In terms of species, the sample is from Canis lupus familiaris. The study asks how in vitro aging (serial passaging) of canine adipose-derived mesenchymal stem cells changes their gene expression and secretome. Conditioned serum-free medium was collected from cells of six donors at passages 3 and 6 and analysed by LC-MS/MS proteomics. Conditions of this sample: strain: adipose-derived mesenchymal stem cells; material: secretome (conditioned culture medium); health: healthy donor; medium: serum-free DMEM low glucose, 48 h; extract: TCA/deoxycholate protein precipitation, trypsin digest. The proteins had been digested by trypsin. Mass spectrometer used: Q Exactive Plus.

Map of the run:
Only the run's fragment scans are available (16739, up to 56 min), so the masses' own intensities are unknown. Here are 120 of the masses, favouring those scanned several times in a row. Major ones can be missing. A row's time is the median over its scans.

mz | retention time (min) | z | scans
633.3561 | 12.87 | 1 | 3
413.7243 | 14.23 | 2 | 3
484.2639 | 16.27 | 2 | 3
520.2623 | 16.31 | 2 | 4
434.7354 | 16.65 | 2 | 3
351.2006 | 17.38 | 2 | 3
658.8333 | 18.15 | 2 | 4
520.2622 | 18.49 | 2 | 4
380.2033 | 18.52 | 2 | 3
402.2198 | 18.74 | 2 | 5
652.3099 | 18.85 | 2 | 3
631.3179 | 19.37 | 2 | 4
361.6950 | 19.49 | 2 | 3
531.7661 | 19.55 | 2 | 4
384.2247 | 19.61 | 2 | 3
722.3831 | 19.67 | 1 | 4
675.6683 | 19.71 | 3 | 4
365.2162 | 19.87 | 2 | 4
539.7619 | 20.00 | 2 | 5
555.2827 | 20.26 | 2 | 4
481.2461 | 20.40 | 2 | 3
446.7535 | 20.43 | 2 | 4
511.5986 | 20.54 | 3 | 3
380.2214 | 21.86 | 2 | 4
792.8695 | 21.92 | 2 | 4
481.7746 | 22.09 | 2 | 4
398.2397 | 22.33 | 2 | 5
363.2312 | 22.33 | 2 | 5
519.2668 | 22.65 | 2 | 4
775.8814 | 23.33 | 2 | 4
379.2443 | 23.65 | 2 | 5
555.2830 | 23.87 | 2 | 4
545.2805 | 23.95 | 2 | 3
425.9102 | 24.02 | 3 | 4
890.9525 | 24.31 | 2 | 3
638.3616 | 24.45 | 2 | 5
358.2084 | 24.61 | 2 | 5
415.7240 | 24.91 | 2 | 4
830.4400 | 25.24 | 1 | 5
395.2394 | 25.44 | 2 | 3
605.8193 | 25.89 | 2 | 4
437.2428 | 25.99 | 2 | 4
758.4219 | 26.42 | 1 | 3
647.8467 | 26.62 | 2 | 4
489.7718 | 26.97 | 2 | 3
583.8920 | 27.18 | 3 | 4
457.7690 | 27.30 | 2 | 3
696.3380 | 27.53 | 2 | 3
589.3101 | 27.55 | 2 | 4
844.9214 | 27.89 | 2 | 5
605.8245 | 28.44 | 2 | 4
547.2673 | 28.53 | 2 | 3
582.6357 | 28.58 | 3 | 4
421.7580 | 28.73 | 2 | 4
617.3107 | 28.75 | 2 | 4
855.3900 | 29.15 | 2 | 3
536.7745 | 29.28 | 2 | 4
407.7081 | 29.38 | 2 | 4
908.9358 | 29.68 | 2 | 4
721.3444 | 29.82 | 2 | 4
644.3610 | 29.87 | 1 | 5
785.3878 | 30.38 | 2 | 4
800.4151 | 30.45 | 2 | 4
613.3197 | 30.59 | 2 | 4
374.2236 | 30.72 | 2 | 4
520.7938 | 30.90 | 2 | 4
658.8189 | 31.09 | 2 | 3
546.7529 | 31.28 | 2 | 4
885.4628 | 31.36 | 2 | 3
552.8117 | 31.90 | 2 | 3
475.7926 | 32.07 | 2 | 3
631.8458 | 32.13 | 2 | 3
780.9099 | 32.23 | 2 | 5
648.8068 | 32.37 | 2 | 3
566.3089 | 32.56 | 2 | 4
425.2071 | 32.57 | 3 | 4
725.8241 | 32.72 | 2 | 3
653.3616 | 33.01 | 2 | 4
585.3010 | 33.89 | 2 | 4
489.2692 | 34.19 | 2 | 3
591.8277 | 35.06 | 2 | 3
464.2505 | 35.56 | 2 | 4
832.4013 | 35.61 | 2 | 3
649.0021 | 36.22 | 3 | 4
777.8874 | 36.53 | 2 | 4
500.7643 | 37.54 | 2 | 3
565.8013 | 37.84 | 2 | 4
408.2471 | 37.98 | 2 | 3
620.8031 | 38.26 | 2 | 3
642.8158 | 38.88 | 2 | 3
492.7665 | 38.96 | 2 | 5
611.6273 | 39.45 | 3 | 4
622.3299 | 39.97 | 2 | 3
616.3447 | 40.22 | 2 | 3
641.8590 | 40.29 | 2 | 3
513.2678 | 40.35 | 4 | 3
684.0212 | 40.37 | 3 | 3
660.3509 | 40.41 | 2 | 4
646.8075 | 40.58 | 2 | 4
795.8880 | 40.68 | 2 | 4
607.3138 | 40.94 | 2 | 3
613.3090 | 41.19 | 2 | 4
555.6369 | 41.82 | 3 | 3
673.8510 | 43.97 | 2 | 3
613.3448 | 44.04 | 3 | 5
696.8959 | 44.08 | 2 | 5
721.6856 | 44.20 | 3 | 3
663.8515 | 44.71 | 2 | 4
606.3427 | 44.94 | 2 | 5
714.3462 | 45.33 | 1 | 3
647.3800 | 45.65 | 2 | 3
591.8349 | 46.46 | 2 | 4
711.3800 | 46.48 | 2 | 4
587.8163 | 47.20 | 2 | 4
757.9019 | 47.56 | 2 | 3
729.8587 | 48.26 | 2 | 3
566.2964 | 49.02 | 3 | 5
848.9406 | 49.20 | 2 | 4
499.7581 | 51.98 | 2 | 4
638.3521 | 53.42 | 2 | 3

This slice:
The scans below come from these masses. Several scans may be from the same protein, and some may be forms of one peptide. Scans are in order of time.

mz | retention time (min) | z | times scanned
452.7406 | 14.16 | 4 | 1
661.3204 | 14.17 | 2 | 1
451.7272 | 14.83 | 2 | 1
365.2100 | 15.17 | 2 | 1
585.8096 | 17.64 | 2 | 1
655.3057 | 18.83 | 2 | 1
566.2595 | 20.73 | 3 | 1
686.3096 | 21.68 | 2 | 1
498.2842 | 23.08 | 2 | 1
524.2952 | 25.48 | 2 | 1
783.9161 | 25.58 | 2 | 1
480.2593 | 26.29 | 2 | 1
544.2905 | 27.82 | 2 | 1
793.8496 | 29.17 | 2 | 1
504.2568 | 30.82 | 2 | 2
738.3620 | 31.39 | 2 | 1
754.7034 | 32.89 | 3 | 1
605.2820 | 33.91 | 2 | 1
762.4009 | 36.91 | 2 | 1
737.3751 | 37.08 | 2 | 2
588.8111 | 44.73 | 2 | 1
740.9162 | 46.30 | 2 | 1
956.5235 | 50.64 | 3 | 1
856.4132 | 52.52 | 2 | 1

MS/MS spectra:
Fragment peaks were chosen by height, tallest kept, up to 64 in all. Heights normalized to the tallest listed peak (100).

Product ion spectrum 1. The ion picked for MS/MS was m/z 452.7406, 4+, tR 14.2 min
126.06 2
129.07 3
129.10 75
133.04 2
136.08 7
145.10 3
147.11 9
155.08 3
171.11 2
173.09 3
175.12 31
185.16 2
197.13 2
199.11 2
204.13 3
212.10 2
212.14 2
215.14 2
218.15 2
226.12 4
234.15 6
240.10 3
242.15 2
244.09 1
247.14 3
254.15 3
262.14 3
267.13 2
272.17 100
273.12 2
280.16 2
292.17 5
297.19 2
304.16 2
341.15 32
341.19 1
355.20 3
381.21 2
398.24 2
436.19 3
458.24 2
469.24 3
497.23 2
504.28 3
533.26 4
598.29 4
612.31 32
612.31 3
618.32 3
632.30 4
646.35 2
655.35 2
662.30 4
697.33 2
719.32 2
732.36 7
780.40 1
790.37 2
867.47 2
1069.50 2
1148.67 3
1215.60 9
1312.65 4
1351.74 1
Hits:
* AKPTPPPSRPSGTPSSDK isolated at M+1 (probable)
Protein: Microtubule-associated protein (MAP4, A0A8P0PAK1)
Explained peaks:
y1	147.11
y2	262.14
y5	533.26
y5(2+)	267.13
y12	1215.60
y13	1312.65
b3	297.19
b4	398.24
y1-H2O	129.10
b3-NH3	280.16
b4-NH3	381.21

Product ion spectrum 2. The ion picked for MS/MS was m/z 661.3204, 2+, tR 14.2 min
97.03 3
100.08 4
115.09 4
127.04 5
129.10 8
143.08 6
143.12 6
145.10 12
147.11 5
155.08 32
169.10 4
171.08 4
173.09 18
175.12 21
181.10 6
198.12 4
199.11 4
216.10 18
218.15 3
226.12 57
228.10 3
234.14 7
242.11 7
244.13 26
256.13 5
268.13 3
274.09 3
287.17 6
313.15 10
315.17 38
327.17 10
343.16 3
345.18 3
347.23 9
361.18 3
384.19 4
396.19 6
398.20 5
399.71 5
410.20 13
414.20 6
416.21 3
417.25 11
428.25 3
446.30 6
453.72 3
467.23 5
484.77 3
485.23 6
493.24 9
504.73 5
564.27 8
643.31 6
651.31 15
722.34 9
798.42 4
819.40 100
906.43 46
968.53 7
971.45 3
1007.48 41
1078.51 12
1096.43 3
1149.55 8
Hits:
* ATAATSPASAGSSSR (confident)
Protein: Microtubule-associated protein (MAP4, A0A8P0PAK1)
Explained peaks:
y1	175.12
y5	493.24
y6	564.27
y7	651.31
y8	722.34
y9	819.40
y9(2+)	410.20
y10	906.43
y10(2+)	453.72
y11	1007.48
y12	1078.51
y13	1149.55
b2	173.09
b3	244.13
b4	315.17
b5	416.21
b2-H2O	155.08
b3-H2O	226.12
b5-H2O	398.20
a2	145.10
a4	287.17
internal AA-CO	115.09
internal AA	143.08
internal PA	169.10
internal SAG	216.10
internal SPA	256.13
internal PASA	327.17
internal SPAS	343.16
internal TAAT	345.18
internal PASAG	384.19

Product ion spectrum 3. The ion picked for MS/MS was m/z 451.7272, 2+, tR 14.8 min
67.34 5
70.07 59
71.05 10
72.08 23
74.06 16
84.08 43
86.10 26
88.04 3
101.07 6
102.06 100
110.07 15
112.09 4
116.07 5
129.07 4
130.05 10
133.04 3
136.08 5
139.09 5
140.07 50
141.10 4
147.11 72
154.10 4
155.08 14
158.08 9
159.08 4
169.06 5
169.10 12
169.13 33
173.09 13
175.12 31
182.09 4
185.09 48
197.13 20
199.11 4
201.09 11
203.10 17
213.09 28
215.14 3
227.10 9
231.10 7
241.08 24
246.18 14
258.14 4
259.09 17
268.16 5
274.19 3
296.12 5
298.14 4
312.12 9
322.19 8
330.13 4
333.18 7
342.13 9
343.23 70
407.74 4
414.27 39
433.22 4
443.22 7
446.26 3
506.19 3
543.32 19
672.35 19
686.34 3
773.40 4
Hits:
* ETEEAPVK (confident)
Protein: Microtubule-associated protein (MAP4, A0A8P0PAK1)
Explained peaks:
y1	147.11
y2	246.18
y3	343.23
y4	414.27
y5	543.32
y6	672.35
y7	773.40
b2	231.10
b2-H2O	213.09
b3-H2O	342.13
a1	102.06
a2	203.10
internal AP-CO	141.10
internal AP	169.10
internal PV-CO	169.13
internal EA-CO	173.09
internal PV	197.13
internal EA	201.09
internal EE-H2O	241.08
internal EE	259.09
internal APV	268.16
internal EAP	298.14
internal EEA-H2O	312.12
internal EEA	330.13
imm. P	70.07
imm. V	72.08
imm. T	74.06
imm. K-NH3	84.08

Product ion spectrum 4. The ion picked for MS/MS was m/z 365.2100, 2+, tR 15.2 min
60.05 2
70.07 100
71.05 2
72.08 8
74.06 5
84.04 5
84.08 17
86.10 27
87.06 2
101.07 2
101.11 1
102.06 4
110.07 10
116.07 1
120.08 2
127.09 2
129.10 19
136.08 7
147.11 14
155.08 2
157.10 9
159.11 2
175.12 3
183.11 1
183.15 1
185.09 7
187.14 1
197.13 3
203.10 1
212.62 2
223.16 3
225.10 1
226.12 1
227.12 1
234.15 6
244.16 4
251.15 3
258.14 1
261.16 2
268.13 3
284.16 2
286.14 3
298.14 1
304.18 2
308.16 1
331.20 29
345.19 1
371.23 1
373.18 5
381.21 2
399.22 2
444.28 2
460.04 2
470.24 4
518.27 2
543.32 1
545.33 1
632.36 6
Hits:
* PSTLPSK (confident)
Protein: Microtubule-associated protein (MAP4, A0A8P0PAK1)
Explained peaks:
y1	147.11
y2	234.15
y3	331.20
y4	444.28
y5	545.33
y6	632.36
b2	185.09
b3	286.14
b4	399.22
y1-H2O	129.10
b3-H2O	268.13
b4-H2O	381.21
a2	157.10
a3	258.14
a4	371.23
imm. S	60.05
imm. P	70.07
imm. T	74.06
imm. K-NH3	84.08
imm. L/I	86.10
imm. K	101.11

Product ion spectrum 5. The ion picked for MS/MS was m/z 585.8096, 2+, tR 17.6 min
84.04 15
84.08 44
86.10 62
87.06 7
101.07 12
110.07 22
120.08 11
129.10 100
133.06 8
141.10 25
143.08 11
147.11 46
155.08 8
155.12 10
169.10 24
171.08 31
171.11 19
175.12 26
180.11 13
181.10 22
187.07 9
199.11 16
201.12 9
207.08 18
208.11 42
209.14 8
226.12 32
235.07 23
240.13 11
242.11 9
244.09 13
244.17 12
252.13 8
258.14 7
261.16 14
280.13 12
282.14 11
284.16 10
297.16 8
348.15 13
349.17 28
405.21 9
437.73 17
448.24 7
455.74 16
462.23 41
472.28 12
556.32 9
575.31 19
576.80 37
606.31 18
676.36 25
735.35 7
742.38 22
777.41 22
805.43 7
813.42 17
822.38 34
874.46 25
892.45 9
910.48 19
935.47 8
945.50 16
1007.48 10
Hits:
* QPAPTTLGGSNK (confident)
Protein: Microtubule-associated protein (MAP4, A0A8P0PAK1)
Explained peaks:
y1	147.11
y2	261.16
y4	405.21
y5	462.23
y6	575.31
y7	676.36
y8	777.41
y9	874.46
y9(2+)	437.73
y10	945.50
b2	226.12
b3	297.16
y1-H2O	129.10
b2-H2O	208.11
b3-NH3	280.13
b9-H2O	805.43
b10-H2O	892.45
b11-NH3	1007.48
a1	101.07
p-H2O(2+)	576.80
imm. Q-NH3	84.04
imm. K-NH3	84.08
imm. L/I	86.10
imm. N	87.06
Probable second peptide in the scan: M[Oxidation]SISEGTVSDK, charge 2, m/z 585.27; its peaks: b2 235.07, y3 349.17, y4 448.24, y6 606.31, y7 735.35, y8 822.38, y9 935.47

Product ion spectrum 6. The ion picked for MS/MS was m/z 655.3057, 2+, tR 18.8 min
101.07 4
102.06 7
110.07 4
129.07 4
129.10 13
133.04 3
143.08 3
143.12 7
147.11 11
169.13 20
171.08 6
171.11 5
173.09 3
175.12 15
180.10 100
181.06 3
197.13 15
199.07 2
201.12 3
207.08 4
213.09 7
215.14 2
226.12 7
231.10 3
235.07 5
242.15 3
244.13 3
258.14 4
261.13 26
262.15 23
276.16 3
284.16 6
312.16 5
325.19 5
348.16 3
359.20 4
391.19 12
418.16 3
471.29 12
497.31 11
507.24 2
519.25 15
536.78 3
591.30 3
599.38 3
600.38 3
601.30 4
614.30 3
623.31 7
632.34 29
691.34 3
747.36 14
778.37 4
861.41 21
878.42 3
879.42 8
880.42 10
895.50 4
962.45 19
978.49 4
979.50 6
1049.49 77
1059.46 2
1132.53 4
Hits:
* LM[Oxidation]STNDLQESR (confident)
Protein: Legumain (LGMN, A0A8C0T170)
Explained peaks:
y1	175.12
y2	262.15
y3	391.19
y4	519.25
y5	632.34
y6	747.36
y7	861.41
y8	962.45
y9	1049.49
b2	261.13
b3	348.16
b2-CH4SO	197.13
b3-CH4SO	284.16
p-CH4SO(2+)	623.31
internal M[Oxidation]S-CO	207.08
internal M[Oxidation]S	235.07
internal LQ	242.15
internal STND	418.16
imm. Q	101.07
imm. E	102.06

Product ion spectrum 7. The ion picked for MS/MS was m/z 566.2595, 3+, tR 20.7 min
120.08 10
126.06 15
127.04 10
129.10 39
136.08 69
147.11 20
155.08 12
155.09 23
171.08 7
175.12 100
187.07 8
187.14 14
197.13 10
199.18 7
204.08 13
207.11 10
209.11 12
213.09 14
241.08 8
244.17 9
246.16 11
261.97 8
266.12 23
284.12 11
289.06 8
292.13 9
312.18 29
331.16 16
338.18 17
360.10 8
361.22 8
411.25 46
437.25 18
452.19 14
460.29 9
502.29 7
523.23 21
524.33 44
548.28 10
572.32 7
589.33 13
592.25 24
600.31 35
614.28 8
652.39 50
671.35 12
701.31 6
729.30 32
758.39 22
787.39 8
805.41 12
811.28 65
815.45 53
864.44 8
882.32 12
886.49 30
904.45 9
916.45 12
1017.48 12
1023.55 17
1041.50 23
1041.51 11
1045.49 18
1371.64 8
Hits:
* HQADAC[Trioxidation]HAYQIVHR (probable)
Protein: Legumain (LGMN, A0A8C0T170)
Explained peaks:
y1	175.12
y2	312.18
y3	411.25
y4	524.33
y5	652.39
y6	815.45
y7	886.49
y8	1023.55
b2	266.12
b4	452.19
b5	523.23
b7	811.28
b8	882.32
internal AD	187.07
internal HA	209.11
internal C[Trioxidation]H	289.06
internal YQ	292.13
internal AC[Trioxidation]H	360.10
imm. Y	136.08

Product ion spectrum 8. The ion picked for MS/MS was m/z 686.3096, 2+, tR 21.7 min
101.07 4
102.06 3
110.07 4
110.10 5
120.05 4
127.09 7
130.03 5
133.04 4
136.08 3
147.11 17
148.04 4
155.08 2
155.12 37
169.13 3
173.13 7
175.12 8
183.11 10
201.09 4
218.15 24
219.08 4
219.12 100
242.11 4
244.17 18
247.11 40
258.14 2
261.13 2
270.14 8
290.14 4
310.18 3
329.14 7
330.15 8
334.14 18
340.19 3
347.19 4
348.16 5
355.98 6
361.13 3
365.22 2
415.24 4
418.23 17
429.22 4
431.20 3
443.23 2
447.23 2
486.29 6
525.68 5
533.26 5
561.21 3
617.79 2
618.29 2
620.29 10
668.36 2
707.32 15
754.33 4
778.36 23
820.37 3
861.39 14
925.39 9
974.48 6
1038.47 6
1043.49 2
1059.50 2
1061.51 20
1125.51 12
Hits:
* M[Oxidation]VSLM[Oxidation]ASSDAEAK (confident)
Protein: Legumain (LGMN, A0A8C0T170)
Explained peaks:
y1	147.11
y2	218.15
y3	347.19
y4	418.23
y5	533.26
y6	620.29
y7	707.32
y8	778.36
y9	925.39
y10	1038.47
y11	1125.51
b2	247.11
b3	334.14
b4	447.23
y9-CH4SO	861.39
y10-CH4SO	974.48
y11-CH4SO	1061.51
b2-CH4SO	183.11
b3-CH4SO	270.14
b4-H2O	429.22
a1	120.05
a2	219.12
internal AE	201.09
internal M[Oxidation]A	219.08
internal LM[Oxidation]	261.13
internal SLM[Oxidation]-H2O	330.15
internal SLM[Oxidation]	348.16
internal ASSD	361.13
imm. E	102.06

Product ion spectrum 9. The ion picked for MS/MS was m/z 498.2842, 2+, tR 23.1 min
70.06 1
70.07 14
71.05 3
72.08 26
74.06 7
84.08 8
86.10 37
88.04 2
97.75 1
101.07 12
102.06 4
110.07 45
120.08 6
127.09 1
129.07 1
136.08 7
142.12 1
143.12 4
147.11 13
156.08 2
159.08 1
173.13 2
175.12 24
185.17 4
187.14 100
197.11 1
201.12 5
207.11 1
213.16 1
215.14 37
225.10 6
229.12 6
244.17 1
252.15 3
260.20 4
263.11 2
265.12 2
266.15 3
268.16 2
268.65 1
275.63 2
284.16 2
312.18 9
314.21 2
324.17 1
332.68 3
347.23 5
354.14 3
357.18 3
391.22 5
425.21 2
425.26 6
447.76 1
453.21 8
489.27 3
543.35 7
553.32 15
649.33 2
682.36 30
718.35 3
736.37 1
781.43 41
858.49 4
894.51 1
Hits:
* TLVEQIHR (confident)
Protein: Legumain (LGMN, A0A8C0T170)
Explained peaks:
y1	175.12
y2	312.18
y3	425.26
y4	553.32
y5	682.36
y6	781.43
y6(2+)	391.22
y7	894.51
y7(2+)	447.76
b2	215.14
b3	314.21
y4-NH3(2+)	268.65
y5-H2O(2+)	332.68
a1	74.06
a2	187.14
internal LV-CO	185.17
internal VE-CO	201.12
internal LV	213.16
internal VE	229.12
internal VEQ	357.18
imm. V	72.08
imm. L/I	86.10
imm. Q	101.07
imm. E	102.06
imm. H	110.07

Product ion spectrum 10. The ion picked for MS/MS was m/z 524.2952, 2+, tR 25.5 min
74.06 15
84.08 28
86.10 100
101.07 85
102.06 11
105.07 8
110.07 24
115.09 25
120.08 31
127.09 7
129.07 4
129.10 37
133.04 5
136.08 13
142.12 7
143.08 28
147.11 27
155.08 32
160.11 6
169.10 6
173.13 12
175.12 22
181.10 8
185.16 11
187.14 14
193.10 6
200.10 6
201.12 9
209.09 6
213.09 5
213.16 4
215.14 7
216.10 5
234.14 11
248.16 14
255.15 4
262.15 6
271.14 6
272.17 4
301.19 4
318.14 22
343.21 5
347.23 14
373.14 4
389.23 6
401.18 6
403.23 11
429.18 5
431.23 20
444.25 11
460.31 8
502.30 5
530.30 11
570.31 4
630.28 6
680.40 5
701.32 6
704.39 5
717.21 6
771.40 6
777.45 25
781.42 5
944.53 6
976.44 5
Hits:
* AAQPGYLVTK (confident)
Protein: Cadherin domain-containing protein (A0A8I3NNF8)
Explained peaks:
y1	147.11
y2	248.16
y3	347.23
y4	460.31
y6	680.40
y7	777.45
y7(2+)	389.23
b2	143.08
b3	271.14
y1-H2O	129.10
y8-H2O(2+)	444.25
a2	115.09
internal PGY	318.14
internal PGYL	431.23
internal PGYLV	530.30
imm. T	74.06
imm. K-NH3	84.08
imm. L/I	86.10
imm. Q	101.07
imm. Y	136.08

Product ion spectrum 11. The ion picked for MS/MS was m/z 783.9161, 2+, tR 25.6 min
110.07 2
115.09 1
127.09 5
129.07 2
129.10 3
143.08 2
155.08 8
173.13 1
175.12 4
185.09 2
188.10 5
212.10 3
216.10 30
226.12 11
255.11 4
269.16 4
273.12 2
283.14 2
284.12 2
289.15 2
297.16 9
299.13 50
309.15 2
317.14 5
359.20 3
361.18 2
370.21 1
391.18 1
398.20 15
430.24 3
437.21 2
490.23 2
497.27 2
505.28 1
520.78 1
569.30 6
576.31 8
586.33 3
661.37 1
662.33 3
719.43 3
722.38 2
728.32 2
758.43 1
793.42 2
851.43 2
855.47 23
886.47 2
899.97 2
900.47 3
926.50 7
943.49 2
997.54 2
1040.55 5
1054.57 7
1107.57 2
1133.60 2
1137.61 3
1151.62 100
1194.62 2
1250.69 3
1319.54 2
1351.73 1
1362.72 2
Hits:
* NTTVPGAAPTAGVAPSR (confident)
Protein: Microtubule-associated protein (MAP4, A0A8P0PAK1)
Explained peaks:
y1	175.12
y3	359.20
y4	430.24
y6	586.33
y8	758.43
y9	855.47
y10	926.50
y11	997.54
y12	1054.57
y13	1151.62
y13(2+)	576.31
y14	1250.69
y15	1351.73
b2	216.10
b3	317.14
y6-NH3	569.30
y13-H2O	1133.60
b3-H2O	299.13
b4-H2O	398.20
a2	188.10
a3	289.15
internal AA-CO	115.09
internal PG-CO	127.09
internal GA	129.07
internal AA	143.08
internal PG	155.08
internal PS	185.09
internal PGA	226.12
internal PGAA	297.16
internal PTAGVA	497.27

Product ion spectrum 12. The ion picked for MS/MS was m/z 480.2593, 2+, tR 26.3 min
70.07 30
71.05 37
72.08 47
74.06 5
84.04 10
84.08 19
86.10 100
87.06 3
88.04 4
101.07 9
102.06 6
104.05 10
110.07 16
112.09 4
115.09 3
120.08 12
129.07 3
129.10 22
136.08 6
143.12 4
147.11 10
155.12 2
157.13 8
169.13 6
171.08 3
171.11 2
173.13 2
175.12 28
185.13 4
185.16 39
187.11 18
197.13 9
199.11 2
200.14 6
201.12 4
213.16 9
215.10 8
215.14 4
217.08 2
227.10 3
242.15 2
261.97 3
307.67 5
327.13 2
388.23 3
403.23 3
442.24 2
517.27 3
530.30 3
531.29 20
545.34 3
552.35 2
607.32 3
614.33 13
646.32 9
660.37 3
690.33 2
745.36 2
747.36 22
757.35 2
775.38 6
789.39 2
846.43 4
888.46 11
Hits:
* LVTDGALDR (confident)
Protein: Cadherin domain-containing protein (A0A8I3NNF8)
Explained peaks:
y1	175.12
y3	403.23
y5	531.29
y6	646.32
y7	747.36
y8	846.43
b2	213.16
a2	185.16
internal GA-CO	101.07
internal GA	129.07
internal AL-CO	157.13
internal VT-CO	173.13
internal AL	185.13
internal VT	201.12
internal TD	217.08
internal GAL	242.15
imm. V	72.08
imm. T	74.06
imm. L/I	86.10
imm. D	88.04
imm. R-NH3	112.09

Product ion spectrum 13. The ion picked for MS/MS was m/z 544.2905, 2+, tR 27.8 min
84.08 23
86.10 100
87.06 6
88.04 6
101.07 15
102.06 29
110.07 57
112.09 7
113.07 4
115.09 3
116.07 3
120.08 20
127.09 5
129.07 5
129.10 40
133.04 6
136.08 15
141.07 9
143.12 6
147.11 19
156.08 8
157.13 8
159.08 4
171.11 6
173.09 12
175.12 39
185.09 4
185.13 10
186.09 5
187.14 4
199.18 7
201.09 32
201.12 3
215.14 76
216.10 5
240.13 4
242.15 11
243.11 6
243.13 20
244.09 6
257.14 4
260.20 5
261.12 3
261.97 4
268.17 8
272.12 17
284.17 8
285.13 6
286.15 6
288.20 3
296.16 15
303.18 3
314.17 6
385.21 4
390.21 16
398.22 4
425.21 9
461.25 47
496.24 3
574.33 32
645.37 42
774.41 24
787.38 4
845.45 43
Hits:
* ELAEAIASQR (confident)
Protein: Nuclear mitotic apparatus protein 1 (NUMA1, A0A8I3N6X9)
Explained peaks:
y1	175.12
y2	303.18
y3	390.21
y4	461.25
y5	574.33
y6	645.37
y7	774.41
y8	845.45
b2	243.13
b3	314.17
y2-NH3	286.15
b3-H2O	296.16
b4-H2O	425.21
b5-H2O	496.24
a1	102.06
a2	215.14
internal AS-H2O	141.07
internal LA-CO	157.13
internal AS	159.08
internal AE-CO	173.09
internal LA	185.13
internal AE	201.09
internal SQ	216.10
internal AEA	272.12
internal LAEA	385.21
imm. L/I	86.10
imm. Q	101.07
imm. R-NH3	112.09

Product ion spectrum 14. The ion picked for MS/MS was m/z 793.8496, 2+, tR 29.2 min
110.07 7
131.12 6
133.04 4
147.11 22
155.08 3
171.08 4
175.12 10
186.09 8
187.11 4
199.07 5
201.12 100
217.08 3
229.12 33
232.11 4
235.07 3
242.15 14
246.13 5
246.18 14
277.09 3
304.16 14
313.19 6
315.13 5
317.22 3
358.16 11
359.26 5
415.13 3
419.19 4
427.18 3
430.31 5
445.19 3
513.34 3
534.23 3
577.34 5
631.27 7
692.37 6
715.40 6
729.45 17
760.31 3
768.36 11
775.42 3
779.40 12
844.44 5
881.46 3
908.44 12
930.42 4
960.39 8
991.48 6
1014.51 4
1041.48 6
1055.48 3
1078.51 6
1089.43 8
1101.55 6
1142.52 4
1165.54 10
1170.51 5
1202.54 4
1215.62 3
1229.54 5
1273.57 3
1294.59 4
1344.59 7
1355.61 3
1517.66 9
Hits:
* DIESSM[Oxidation]ESDM[Oxidation]ALVK (confident)
Protein: Microtubule-associated protein (MAP4, A0A8P0PAK1)
Explained peaks:
y1	147.11
y2	246.18
y3	359.26
y4	430.31
y5	577.34
y6	692.37
y7	779.40
y8	908.44
y9	1055.48
y10	1142.52
y11	1229.54
b2	229.12
b3	358.16
b4	445.19
y5-CH4SO	513.34
y7-CH4SO	715.40
y8-CH4SO	844.44
y9-CH4SO	991.48
y10-CH4SO	1078.51
y11-CH4SO	1165.54
y12-CH4SO	1294.59
b4-H2O	427.18
a2	201.12
internal ES-H2O	199.07
internal ES	217.08
internal SM[Oxidation]	235.07
internal M[Oxidation]E	277.09

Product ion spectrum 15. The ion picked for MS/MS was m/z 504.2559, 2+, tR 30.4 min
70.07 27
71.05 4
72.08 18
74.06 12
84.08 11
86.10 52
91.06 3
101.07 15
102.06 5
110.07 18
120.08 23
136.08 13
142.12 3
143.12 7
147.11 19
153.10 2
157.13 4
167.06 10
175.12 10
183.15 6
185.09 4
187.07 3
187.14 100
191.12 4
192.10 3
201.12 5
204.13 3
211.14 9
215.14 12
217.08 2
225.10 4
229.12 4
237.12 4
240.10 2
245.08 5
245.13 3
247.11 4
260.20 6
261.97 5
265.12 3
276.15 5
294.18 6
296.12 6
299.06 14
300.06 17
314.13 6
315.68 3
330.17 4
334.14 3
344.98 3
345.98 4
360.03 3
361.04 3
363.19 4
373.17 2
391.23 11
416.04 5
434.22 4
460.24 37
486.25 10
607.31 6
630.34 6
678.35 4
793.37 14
Hits:
* TLDAFPSEK (confident)
Protein: Calcineurin-like phosphoesterase domain-containing protein (A0A8C0NK21)
Explained peaks:
y1	147.11
y2	276.15
y3	363.19
y4	460.24
y5	607.31
y6	678.35
y7	793.37
b2	215.14
b3	330.17
a1	74.06
a2	187.14
internal PS	185.09
internal DA	187.07
internal LD-CO	201.12
internal SE	217.08
internal LD	229.12
internal FP	245.13
internal PSE-H2O	296.12
internal PSE	314.13
internal DAF	334.14
imm. P	70.07
imm. K-NH3	84.08
imm. L/I	86.10
imm. E	102.06
imm. F	120.08

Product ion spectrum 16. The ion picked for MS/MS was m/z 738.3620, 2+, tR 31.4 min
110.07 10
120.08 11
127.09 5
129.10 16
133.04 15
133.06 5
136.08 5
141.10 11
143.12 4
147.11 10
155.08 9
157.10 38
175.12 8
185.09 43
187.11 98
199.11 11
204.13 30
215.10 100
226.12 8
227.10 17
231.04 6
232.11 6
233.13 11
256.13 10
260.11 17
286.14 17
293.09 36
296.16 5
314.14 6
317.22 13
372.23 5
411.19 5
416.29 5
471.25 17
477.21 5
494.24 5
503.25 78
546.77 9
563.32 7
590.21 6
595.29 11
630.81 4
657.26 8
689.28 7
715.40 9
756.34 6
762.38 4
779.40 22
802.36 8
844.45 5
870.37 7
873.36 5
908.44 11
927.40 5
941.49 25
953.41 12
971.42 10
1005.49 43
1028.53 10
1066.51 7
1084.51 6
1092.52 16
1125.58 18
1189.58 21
Hits:
* DVAPSPESEM[Oxidation]VLGK isolated at M+1 (confident)
Protein: Microtubule-associated protein (MAP4, A0A8P0PAK1)
Explained peaks:
y1	147.11
y2	204.13
y3	317.22
y4	416.29
y7	779.40
y8	908.44
y9	1005.49
y9(2+)	503.25
y10	1092.52
y10(2+)	546.77
y11	1189.58
y11(2+)	595.29
y12(2+)	630.81
b2	215.10
b3	286.14
y1-H2O	129.10
y7-CH4SO	715.40
y8-CH4SO	844.45
y9-CH4SO	941.49
y9-CH4SO(2+)	471.25
y9-H2O(2+)	494.24
y10-CH4SO	1028.53
y11-CH4SO	1125.58
a2	187.11
internal PS-CO	157.10
internal PS	185.09
internal PE-CO	199.11
internal PE	227.10
internal APS	256.13
internal SPE	314.14
internal PSPE	411.19
internal PESEM[Oxidation]	590.21
internal PESEM[Oxidation]V	689.28

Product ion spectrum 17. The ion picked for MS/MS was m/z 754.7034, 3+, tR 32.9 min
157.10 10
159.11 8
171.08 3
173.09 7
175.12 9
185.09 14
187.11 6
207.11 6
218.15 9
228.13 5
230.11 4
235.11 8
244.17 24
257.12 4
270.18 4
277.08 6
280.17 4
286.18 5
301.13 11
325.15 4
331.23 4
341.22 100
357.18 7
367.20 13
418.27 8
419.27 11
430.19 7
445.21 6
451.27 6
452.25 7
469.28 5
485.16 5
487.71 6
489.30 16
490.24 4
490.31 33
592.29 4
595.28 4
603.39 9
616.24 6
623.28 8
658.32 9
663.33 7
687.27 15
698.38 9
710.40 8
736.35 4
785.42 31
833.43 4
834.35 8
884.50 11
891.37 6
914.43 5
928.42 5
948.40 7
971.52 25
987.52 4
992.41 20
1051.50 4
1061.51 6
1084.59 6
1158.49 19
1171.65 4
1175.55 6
Hits:
* M[Oxidation]ETTHAFGTPSISVSTQQPPK isolated at M+2 (confident)
Protein: LIM domain containing preferred translocation partner in lipoma (LPP, A0A8C0Z1I3)
Explained peaks:
y2	244.17
y3	341.22
y4	469.28
y6	698.38
y7	785.42
y8	884.50
y9	971.52
y10	1084.59
y11	1171.65
b2	277.08
b5	616.24
b6	687.27
b7	834.35
b8	891.37
b9	992.41
y4-H2O	451.27
y4-NH3	452.25
b6-CH4SO	623.28
b9-H2O(2+)	487.71
b11-H2O	1158.49
internal PS-CO	157.10
internal SV-CO	159.11
internal PS	185.09
internal SV	187.11
internal TQ	230.11
internal QQ	257.12
internal STQQ	445.21

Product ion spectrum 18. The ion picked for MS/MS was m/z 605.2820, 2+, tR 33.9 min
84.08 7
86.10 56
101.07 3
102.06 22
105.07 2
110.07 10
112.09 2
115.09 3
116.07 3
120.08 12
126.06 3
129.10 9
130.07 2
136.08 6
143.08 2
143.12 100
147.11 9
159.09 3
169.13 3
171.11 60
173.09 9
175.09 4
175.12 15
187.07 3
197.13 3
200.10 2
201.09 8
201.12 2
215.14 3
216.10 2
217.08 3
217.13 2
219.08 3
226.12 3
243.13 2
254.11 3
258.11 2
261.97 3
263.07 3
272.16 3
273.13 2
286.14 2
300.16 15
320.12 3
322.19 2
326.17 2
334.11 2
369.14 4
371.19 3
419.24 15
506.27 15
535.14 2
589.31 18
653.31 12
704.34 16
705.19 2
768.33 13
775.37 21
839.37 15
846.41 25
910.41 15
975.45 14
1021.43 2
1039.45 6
Hits:
* GLEAADM[Oxidation]SPFR (confident)
Protein: Microtubule-associated protein (MAP4, A0A8P0PAK1)
Explained peaks:
y1	175.12
y2	322.19
y3	419.24
y4	506.27
y5	653.31
y6	768.33
y7	839.37
y8	910.41
y9	1039.45
b2	171.11
b3	300.16
b4	371.19
y5-CH4SO	589.31
y6-CH4SO	704.34
y7-CH4SO	775.37
y8-CH4SO	846.41
y9-CH4SO	975.45
a2	143.12
a3	272.16
internal AA-CO	115.09
internal AA	143.08
internal EA-CO	173.09
internal AD	187.07
internal EA	201.09
internal LE-CO	215.14
internal LE	243.13
internal AAD	258.11
internal DM[Oxidation]	263.07
internal ADM[Oxidation]	334.11
imm. L/I	86.10
imm. E	102.06
imm. R-NH3	112.09
imm. F	120.08

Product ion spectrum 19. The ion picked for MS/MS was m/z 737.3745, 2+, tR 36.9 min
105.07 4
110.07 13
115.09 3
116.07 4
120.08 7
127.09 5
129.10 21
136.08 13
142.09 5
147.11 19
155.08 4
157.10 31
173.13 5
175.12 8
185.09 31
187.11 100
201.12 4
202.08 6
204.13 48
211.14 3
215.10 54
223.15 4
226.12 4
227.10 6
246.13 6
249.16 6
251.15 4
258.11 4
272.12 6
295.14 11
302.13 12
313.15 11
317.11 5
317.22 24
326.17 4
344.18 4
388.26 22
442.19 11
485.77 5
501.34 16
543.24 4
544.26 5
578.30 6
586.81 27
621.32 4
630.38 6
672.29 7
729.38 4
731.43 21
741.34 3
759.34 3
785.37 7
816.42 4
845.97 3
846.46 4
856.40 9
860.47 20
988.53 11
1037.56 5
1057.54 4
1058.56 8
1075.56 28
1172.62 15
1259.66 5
Hits:
* DVSPSQETELALGK (confident)
Protein: Microtubule-associated protein (MAP4, A0A8P0PAK1)
Explained peaks:
y1	147.11
y2	204.13
y3	317.22
y4	388.26
y5	501.34
y6	630.38
y7	731.43
y8	860.47
y9	988.53
y10	1075.56
y11	1172.62
y11(2+)	586.81
b2	215.10
b3	302.13
y1-H2O	129.10
y9-H2O(2+)	485.77
y10-H2O	1057.54
y11-NH3(2+)	578.30
y12-H2O(2+)	621.32
a2	187.11
internal SP-CO	157.10
internal SP	185.09
internal QE	258.11
internal SPS	272.12
internal PSQ-H2O	295.14
internal PSQ	313.15
internal TEL-H2O	326.17
internal TEL	344.18
internal PSQE	442.19
internal PSQET	543.24
internal PSQETE	672.29

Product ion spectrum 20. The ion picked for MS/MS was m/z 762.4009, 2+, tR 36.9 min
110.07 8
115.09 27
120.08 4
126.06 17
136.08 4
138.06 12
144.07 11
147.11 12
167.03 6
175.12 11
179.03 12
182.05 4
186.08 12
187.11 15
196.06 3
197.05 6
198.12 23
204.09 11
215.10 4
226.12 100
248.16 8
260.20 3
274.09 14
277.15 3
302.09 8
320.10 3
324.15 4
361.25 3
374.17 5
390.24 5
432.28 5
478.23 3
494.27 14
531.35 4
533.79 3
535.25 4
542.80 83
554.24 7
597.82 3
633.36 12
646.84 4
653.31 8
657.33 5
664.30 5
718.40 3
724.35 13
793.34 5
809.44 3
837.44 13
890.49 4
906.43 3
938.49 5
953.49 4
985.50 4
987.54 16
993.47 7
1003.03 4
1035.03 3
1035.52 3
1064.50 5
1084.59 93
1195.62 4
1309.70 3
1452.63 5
Hits:
* DVPQPPETEVALTK (confident)
Protein: Microtubule-associated protein (MAP4, A0A8P0PAK1)
Explained peaks:
y1	147.11
y2	248.16
y3	361.25
y4	432.28
y5	531.35
y8	890.49
y9	987.54
y9(2+)	494.27
y10	1084.59
y10(2+)	542.80
y12	1309.70
b2	215.10
y10-H2O(2+)	533.79
y11-NH3	1195.62
y11-H2O(2+)	597.82
y12-NH3(2+)	646.84
a2	187.11
internal PPE	324.15
internal PPETE	554.24
internal PPETEV	653.31

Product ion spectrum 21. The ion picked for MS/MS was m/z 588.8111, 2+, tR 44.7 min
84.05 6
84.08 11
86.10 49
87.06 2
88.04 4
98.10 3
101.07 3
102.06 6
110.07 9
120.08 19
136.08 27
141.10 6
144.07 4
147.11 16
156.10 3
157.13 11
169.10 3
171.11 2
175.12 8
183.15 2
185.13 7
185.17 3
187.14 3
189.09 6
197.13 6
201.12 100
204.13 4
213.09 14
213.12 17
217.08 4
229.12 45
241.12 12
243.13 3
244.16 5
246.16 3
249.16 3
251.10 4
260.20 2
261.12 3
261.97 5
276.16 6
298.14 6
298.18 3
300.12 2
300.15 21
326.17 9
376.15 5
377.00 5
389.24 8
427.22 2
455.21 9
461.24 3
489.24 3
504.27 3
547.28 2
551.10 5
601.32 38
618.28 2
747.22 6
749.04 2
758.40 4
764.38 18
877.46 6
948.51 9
Hits:
* DIALYPDIEK (confident)
Protein: Microtubule-associated protein (MAP4, A0A8P0PAK1)
Explained peaks:
y1	147.11
y2	276.16
y3	389.24
y4	504.27
y5	601.32
y6	764.38
y7	877.46
y8	948.51
b2	229.12
b3	300.15
a1	88.04
a2	201.12
internal IA-CO	157.13
internal IA	185.13
internal PD	213.09
internal IE	243.13
internal YP	261.12
internal PDI	326.17
internal YPD	376.15
internal PDIE	455.21
internal LYPD	489.24
imm. E-H2O	84.05
imm. K-NH3	84.08
imm. L/I	86.10
imm. E	102.06
imm. Y	136.08

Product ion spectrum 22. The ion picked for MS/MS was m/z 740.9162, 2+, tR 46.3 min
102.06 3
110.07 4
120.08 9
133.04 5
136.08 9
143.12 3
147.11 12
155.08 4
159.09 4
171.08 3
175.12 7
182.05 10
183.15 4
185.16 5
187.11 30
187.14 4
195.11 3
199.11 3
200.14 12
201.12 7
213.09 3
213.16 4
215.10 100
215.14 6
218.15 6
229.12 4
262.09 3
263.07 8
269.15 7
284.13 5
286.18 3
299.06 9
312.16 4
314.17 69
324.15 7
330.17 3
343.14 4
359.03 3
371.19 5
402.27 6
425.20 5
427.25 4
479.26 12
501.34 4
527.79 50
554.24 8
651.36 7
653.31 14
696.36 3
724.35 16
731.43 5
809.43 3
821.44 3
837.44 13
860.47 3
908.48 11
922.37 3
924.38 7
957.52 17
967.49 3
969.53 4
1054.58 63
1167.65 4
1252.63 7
Hits:
* DVVLPPETEVALAK (confident)
Protein: Microtubule-associated protein (MAP4, A0A8P0PAK1)
Explained peaks:
y1	147.11
y2	218.15
y4	402.27
y5	501.34
y7	731.43
y8	860.47
y9	957.52
y9(2+)	479.26
y10	1054.58
y10(2+)	527.79
y11	1167.65
b2	215.10
b3	314.17
b4	427.25
y2-H2O	200.14
y2-NH3	201.12
a2	187.11
a3	286.18
internal VL-CO	185.16
internal PP	195.11
internal VL	213.16
internal EV	229.12
internal TEV-H2O	312.16
internal PPE	324.15
internal TEV	330.17
internal PPET	425.20
internal PPETE	554.24
internal PPETEV	653.31
imm. E	102.06

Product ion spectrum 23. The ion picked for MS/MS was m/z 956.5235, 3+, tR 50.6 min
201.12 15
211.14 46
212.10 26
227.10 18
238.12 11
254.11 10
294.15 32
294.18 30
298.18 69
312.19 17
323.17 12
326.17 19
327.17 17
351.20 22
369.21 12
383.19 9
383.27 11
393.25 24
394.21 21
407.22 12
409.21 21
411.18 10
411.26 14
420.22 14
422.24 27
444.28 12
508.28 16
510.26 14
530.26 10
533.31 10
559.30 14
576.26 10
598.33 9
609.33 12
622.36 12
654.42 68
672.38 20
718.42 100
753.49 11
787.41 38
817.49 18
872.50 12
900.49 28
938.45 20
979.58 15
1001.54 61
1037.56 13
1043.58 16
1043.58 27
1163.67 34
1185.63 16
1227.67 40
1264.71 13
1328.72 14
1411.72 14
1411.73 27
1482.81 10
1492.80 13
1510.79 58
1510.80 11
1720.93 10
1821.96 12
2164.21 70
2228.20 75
Hits:
* ASAPISLPPVQHLDLTPSPEVPLTIM[Oxidation]K (probable)
Protein: Legumain (LGMN, A0A8C0T170)
Explained peaks:
y2	294.15
y4	508.28
y6	718.42
y7	817.49
y9	1043.58
y11	1227.67
y12	1328.72
y20	2228.20
b4	327.17
y4-CH4SO	444.28
y6-CH4SO	654.42
y6-NH3(2+)	351.20
y7-CH4SO	753.49
y9-CH4SO	979.58
y11-CH4SO	1163.67
y12-CH4SO	1264.71
y20-CH4SO	2164.21
b3-H2O	212.10
b5-H2O	422.24
b7-H2O	622.36
b11-H2O	1043.58
b17-NH3	1720.93
internal PPV	294.18
internal PIS	298.18
internal LTP	312.19
internal PEV	326.17
internal SAPI	369.21
internal TPSP	383.19
internal PISL	411.26
internal PSPEV	510.26
internal PPVQH	559.30
internal PPVQHL	672.38

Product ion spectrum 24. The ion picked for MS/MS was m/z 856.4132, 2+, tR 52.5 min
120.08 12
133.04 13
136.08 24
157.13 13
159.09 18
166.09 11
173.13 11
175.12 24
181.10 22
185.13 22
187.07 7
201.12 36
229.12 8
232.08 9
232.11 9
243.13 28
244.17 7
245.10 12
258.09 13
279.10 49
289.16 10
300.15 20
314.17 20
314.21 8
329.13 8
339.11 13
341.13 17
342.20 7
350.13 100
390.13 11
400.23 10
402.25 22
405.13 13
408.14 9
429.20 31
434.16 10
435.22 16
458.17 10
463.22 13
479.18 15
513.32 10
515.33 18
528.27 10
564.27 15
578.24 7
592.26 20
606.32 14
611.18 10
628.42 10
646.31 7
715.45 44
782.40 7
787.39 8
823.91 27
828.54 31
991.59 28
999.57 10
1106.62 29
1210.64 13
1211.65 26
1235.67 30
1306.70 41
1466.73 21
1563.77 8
Hits: no confident match

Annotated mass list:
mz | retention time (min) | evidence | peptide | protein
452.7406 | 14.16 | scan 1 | AKPTPPPSRPSGTPSSDK isolated at M+1 | MAP4
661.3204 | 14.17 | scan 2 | ATAATSPASAGSSSR | MAP4
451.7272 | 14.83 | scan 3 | ETEEAPVK | MAP4
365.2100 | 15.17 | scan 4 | PSTLPSK | MAP4
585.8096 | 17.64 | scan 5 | QPAPTTLGGSNK | MAP4
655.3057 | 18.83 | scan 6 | LM[Oxidation]STNDLQESR | LGMN
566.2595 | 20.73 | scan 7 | HQADAC[Trioxidation]HAYQIVHR | LGMN
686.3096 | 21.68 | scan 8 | M[Oxidation]VSLM[Oxidation]ASSDAEAK | LGMN
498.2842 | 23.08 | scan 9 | TLVEQIHR | LGMN
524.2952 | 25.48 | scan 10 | AAQPGYLVTK | Cadherin domain-containing protein (A0A8I3NNF8)
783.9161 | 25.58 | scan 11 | NTTVPGAAPTAGVAPSR | MAP4
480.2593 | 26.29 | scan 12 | LVTDGALDR | Cadherin domain-containing protein (A0A8I3NNF8)
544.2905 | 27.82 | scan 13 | ELAEAIASQR | NUMA1
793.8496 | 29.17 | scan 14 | DIESSM[Oxidation]ESDM[Oxidation]ALVK | MAP4
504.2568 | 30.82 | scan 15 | TLDAFPSEK | Calcineurin-like phosphoesterase domain-containing protein (A0A8C0NK21)
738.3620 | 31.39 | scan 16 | DVAPSPESEM[Oxidation]VLGK isolated at M+1 | MAP4
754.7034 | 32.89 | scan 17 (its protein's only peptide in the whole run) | M[Oxidation]ETTHAFGTPSISVSTQQPPK isolated at M+2 | LPP (rests on one peptide)
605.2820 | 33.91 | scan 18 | GLEAADM[Oxidation]SPFR | MAP4
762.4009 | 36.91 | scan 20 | DVPQPPETEVALTK | MAP4
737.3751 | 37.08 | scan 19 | DVSPSQETELALGK | MAP4
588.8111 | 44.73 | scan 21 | DIALYPDIEK | MAP4
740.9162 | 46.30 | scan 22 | DVVLPPETEVALAK | MAP4
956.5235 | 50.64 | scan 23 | ASAPISLPPVQHLDLTPSPEVPLTIM[Oxidation]K | LGMN
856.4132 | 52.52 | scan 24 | no label | -

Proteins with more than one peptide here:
- Scans 1, 2, 3, 4, 5, 11, 14, 16, 18, 19, 20, 21 and 22: 13 peptides of Microtubule-associated protein (MAP4, A0A8P0PAK1). These scans cover residues 244-254, 291-304, 311-318, 333-346, 451-460, 465-492, 521-534, 1820-1831, 1856-1862, 1903-1917 and 1966-2000 of its 2246 residues.
- Scans 6, 7, 8, 9 and 23: 5 peptides of Legumain (LGMN, A0A8C0T170). These scans cover residues 45-58, 290-316, 319-337 and 352-364 of its 470 residues.
- Scans 10 and 12: 2 peptides of Cadherin domain-containing protein (A0A8I3NNF8). These scans cover residues 397-405 and 574-583 of its 807 residues.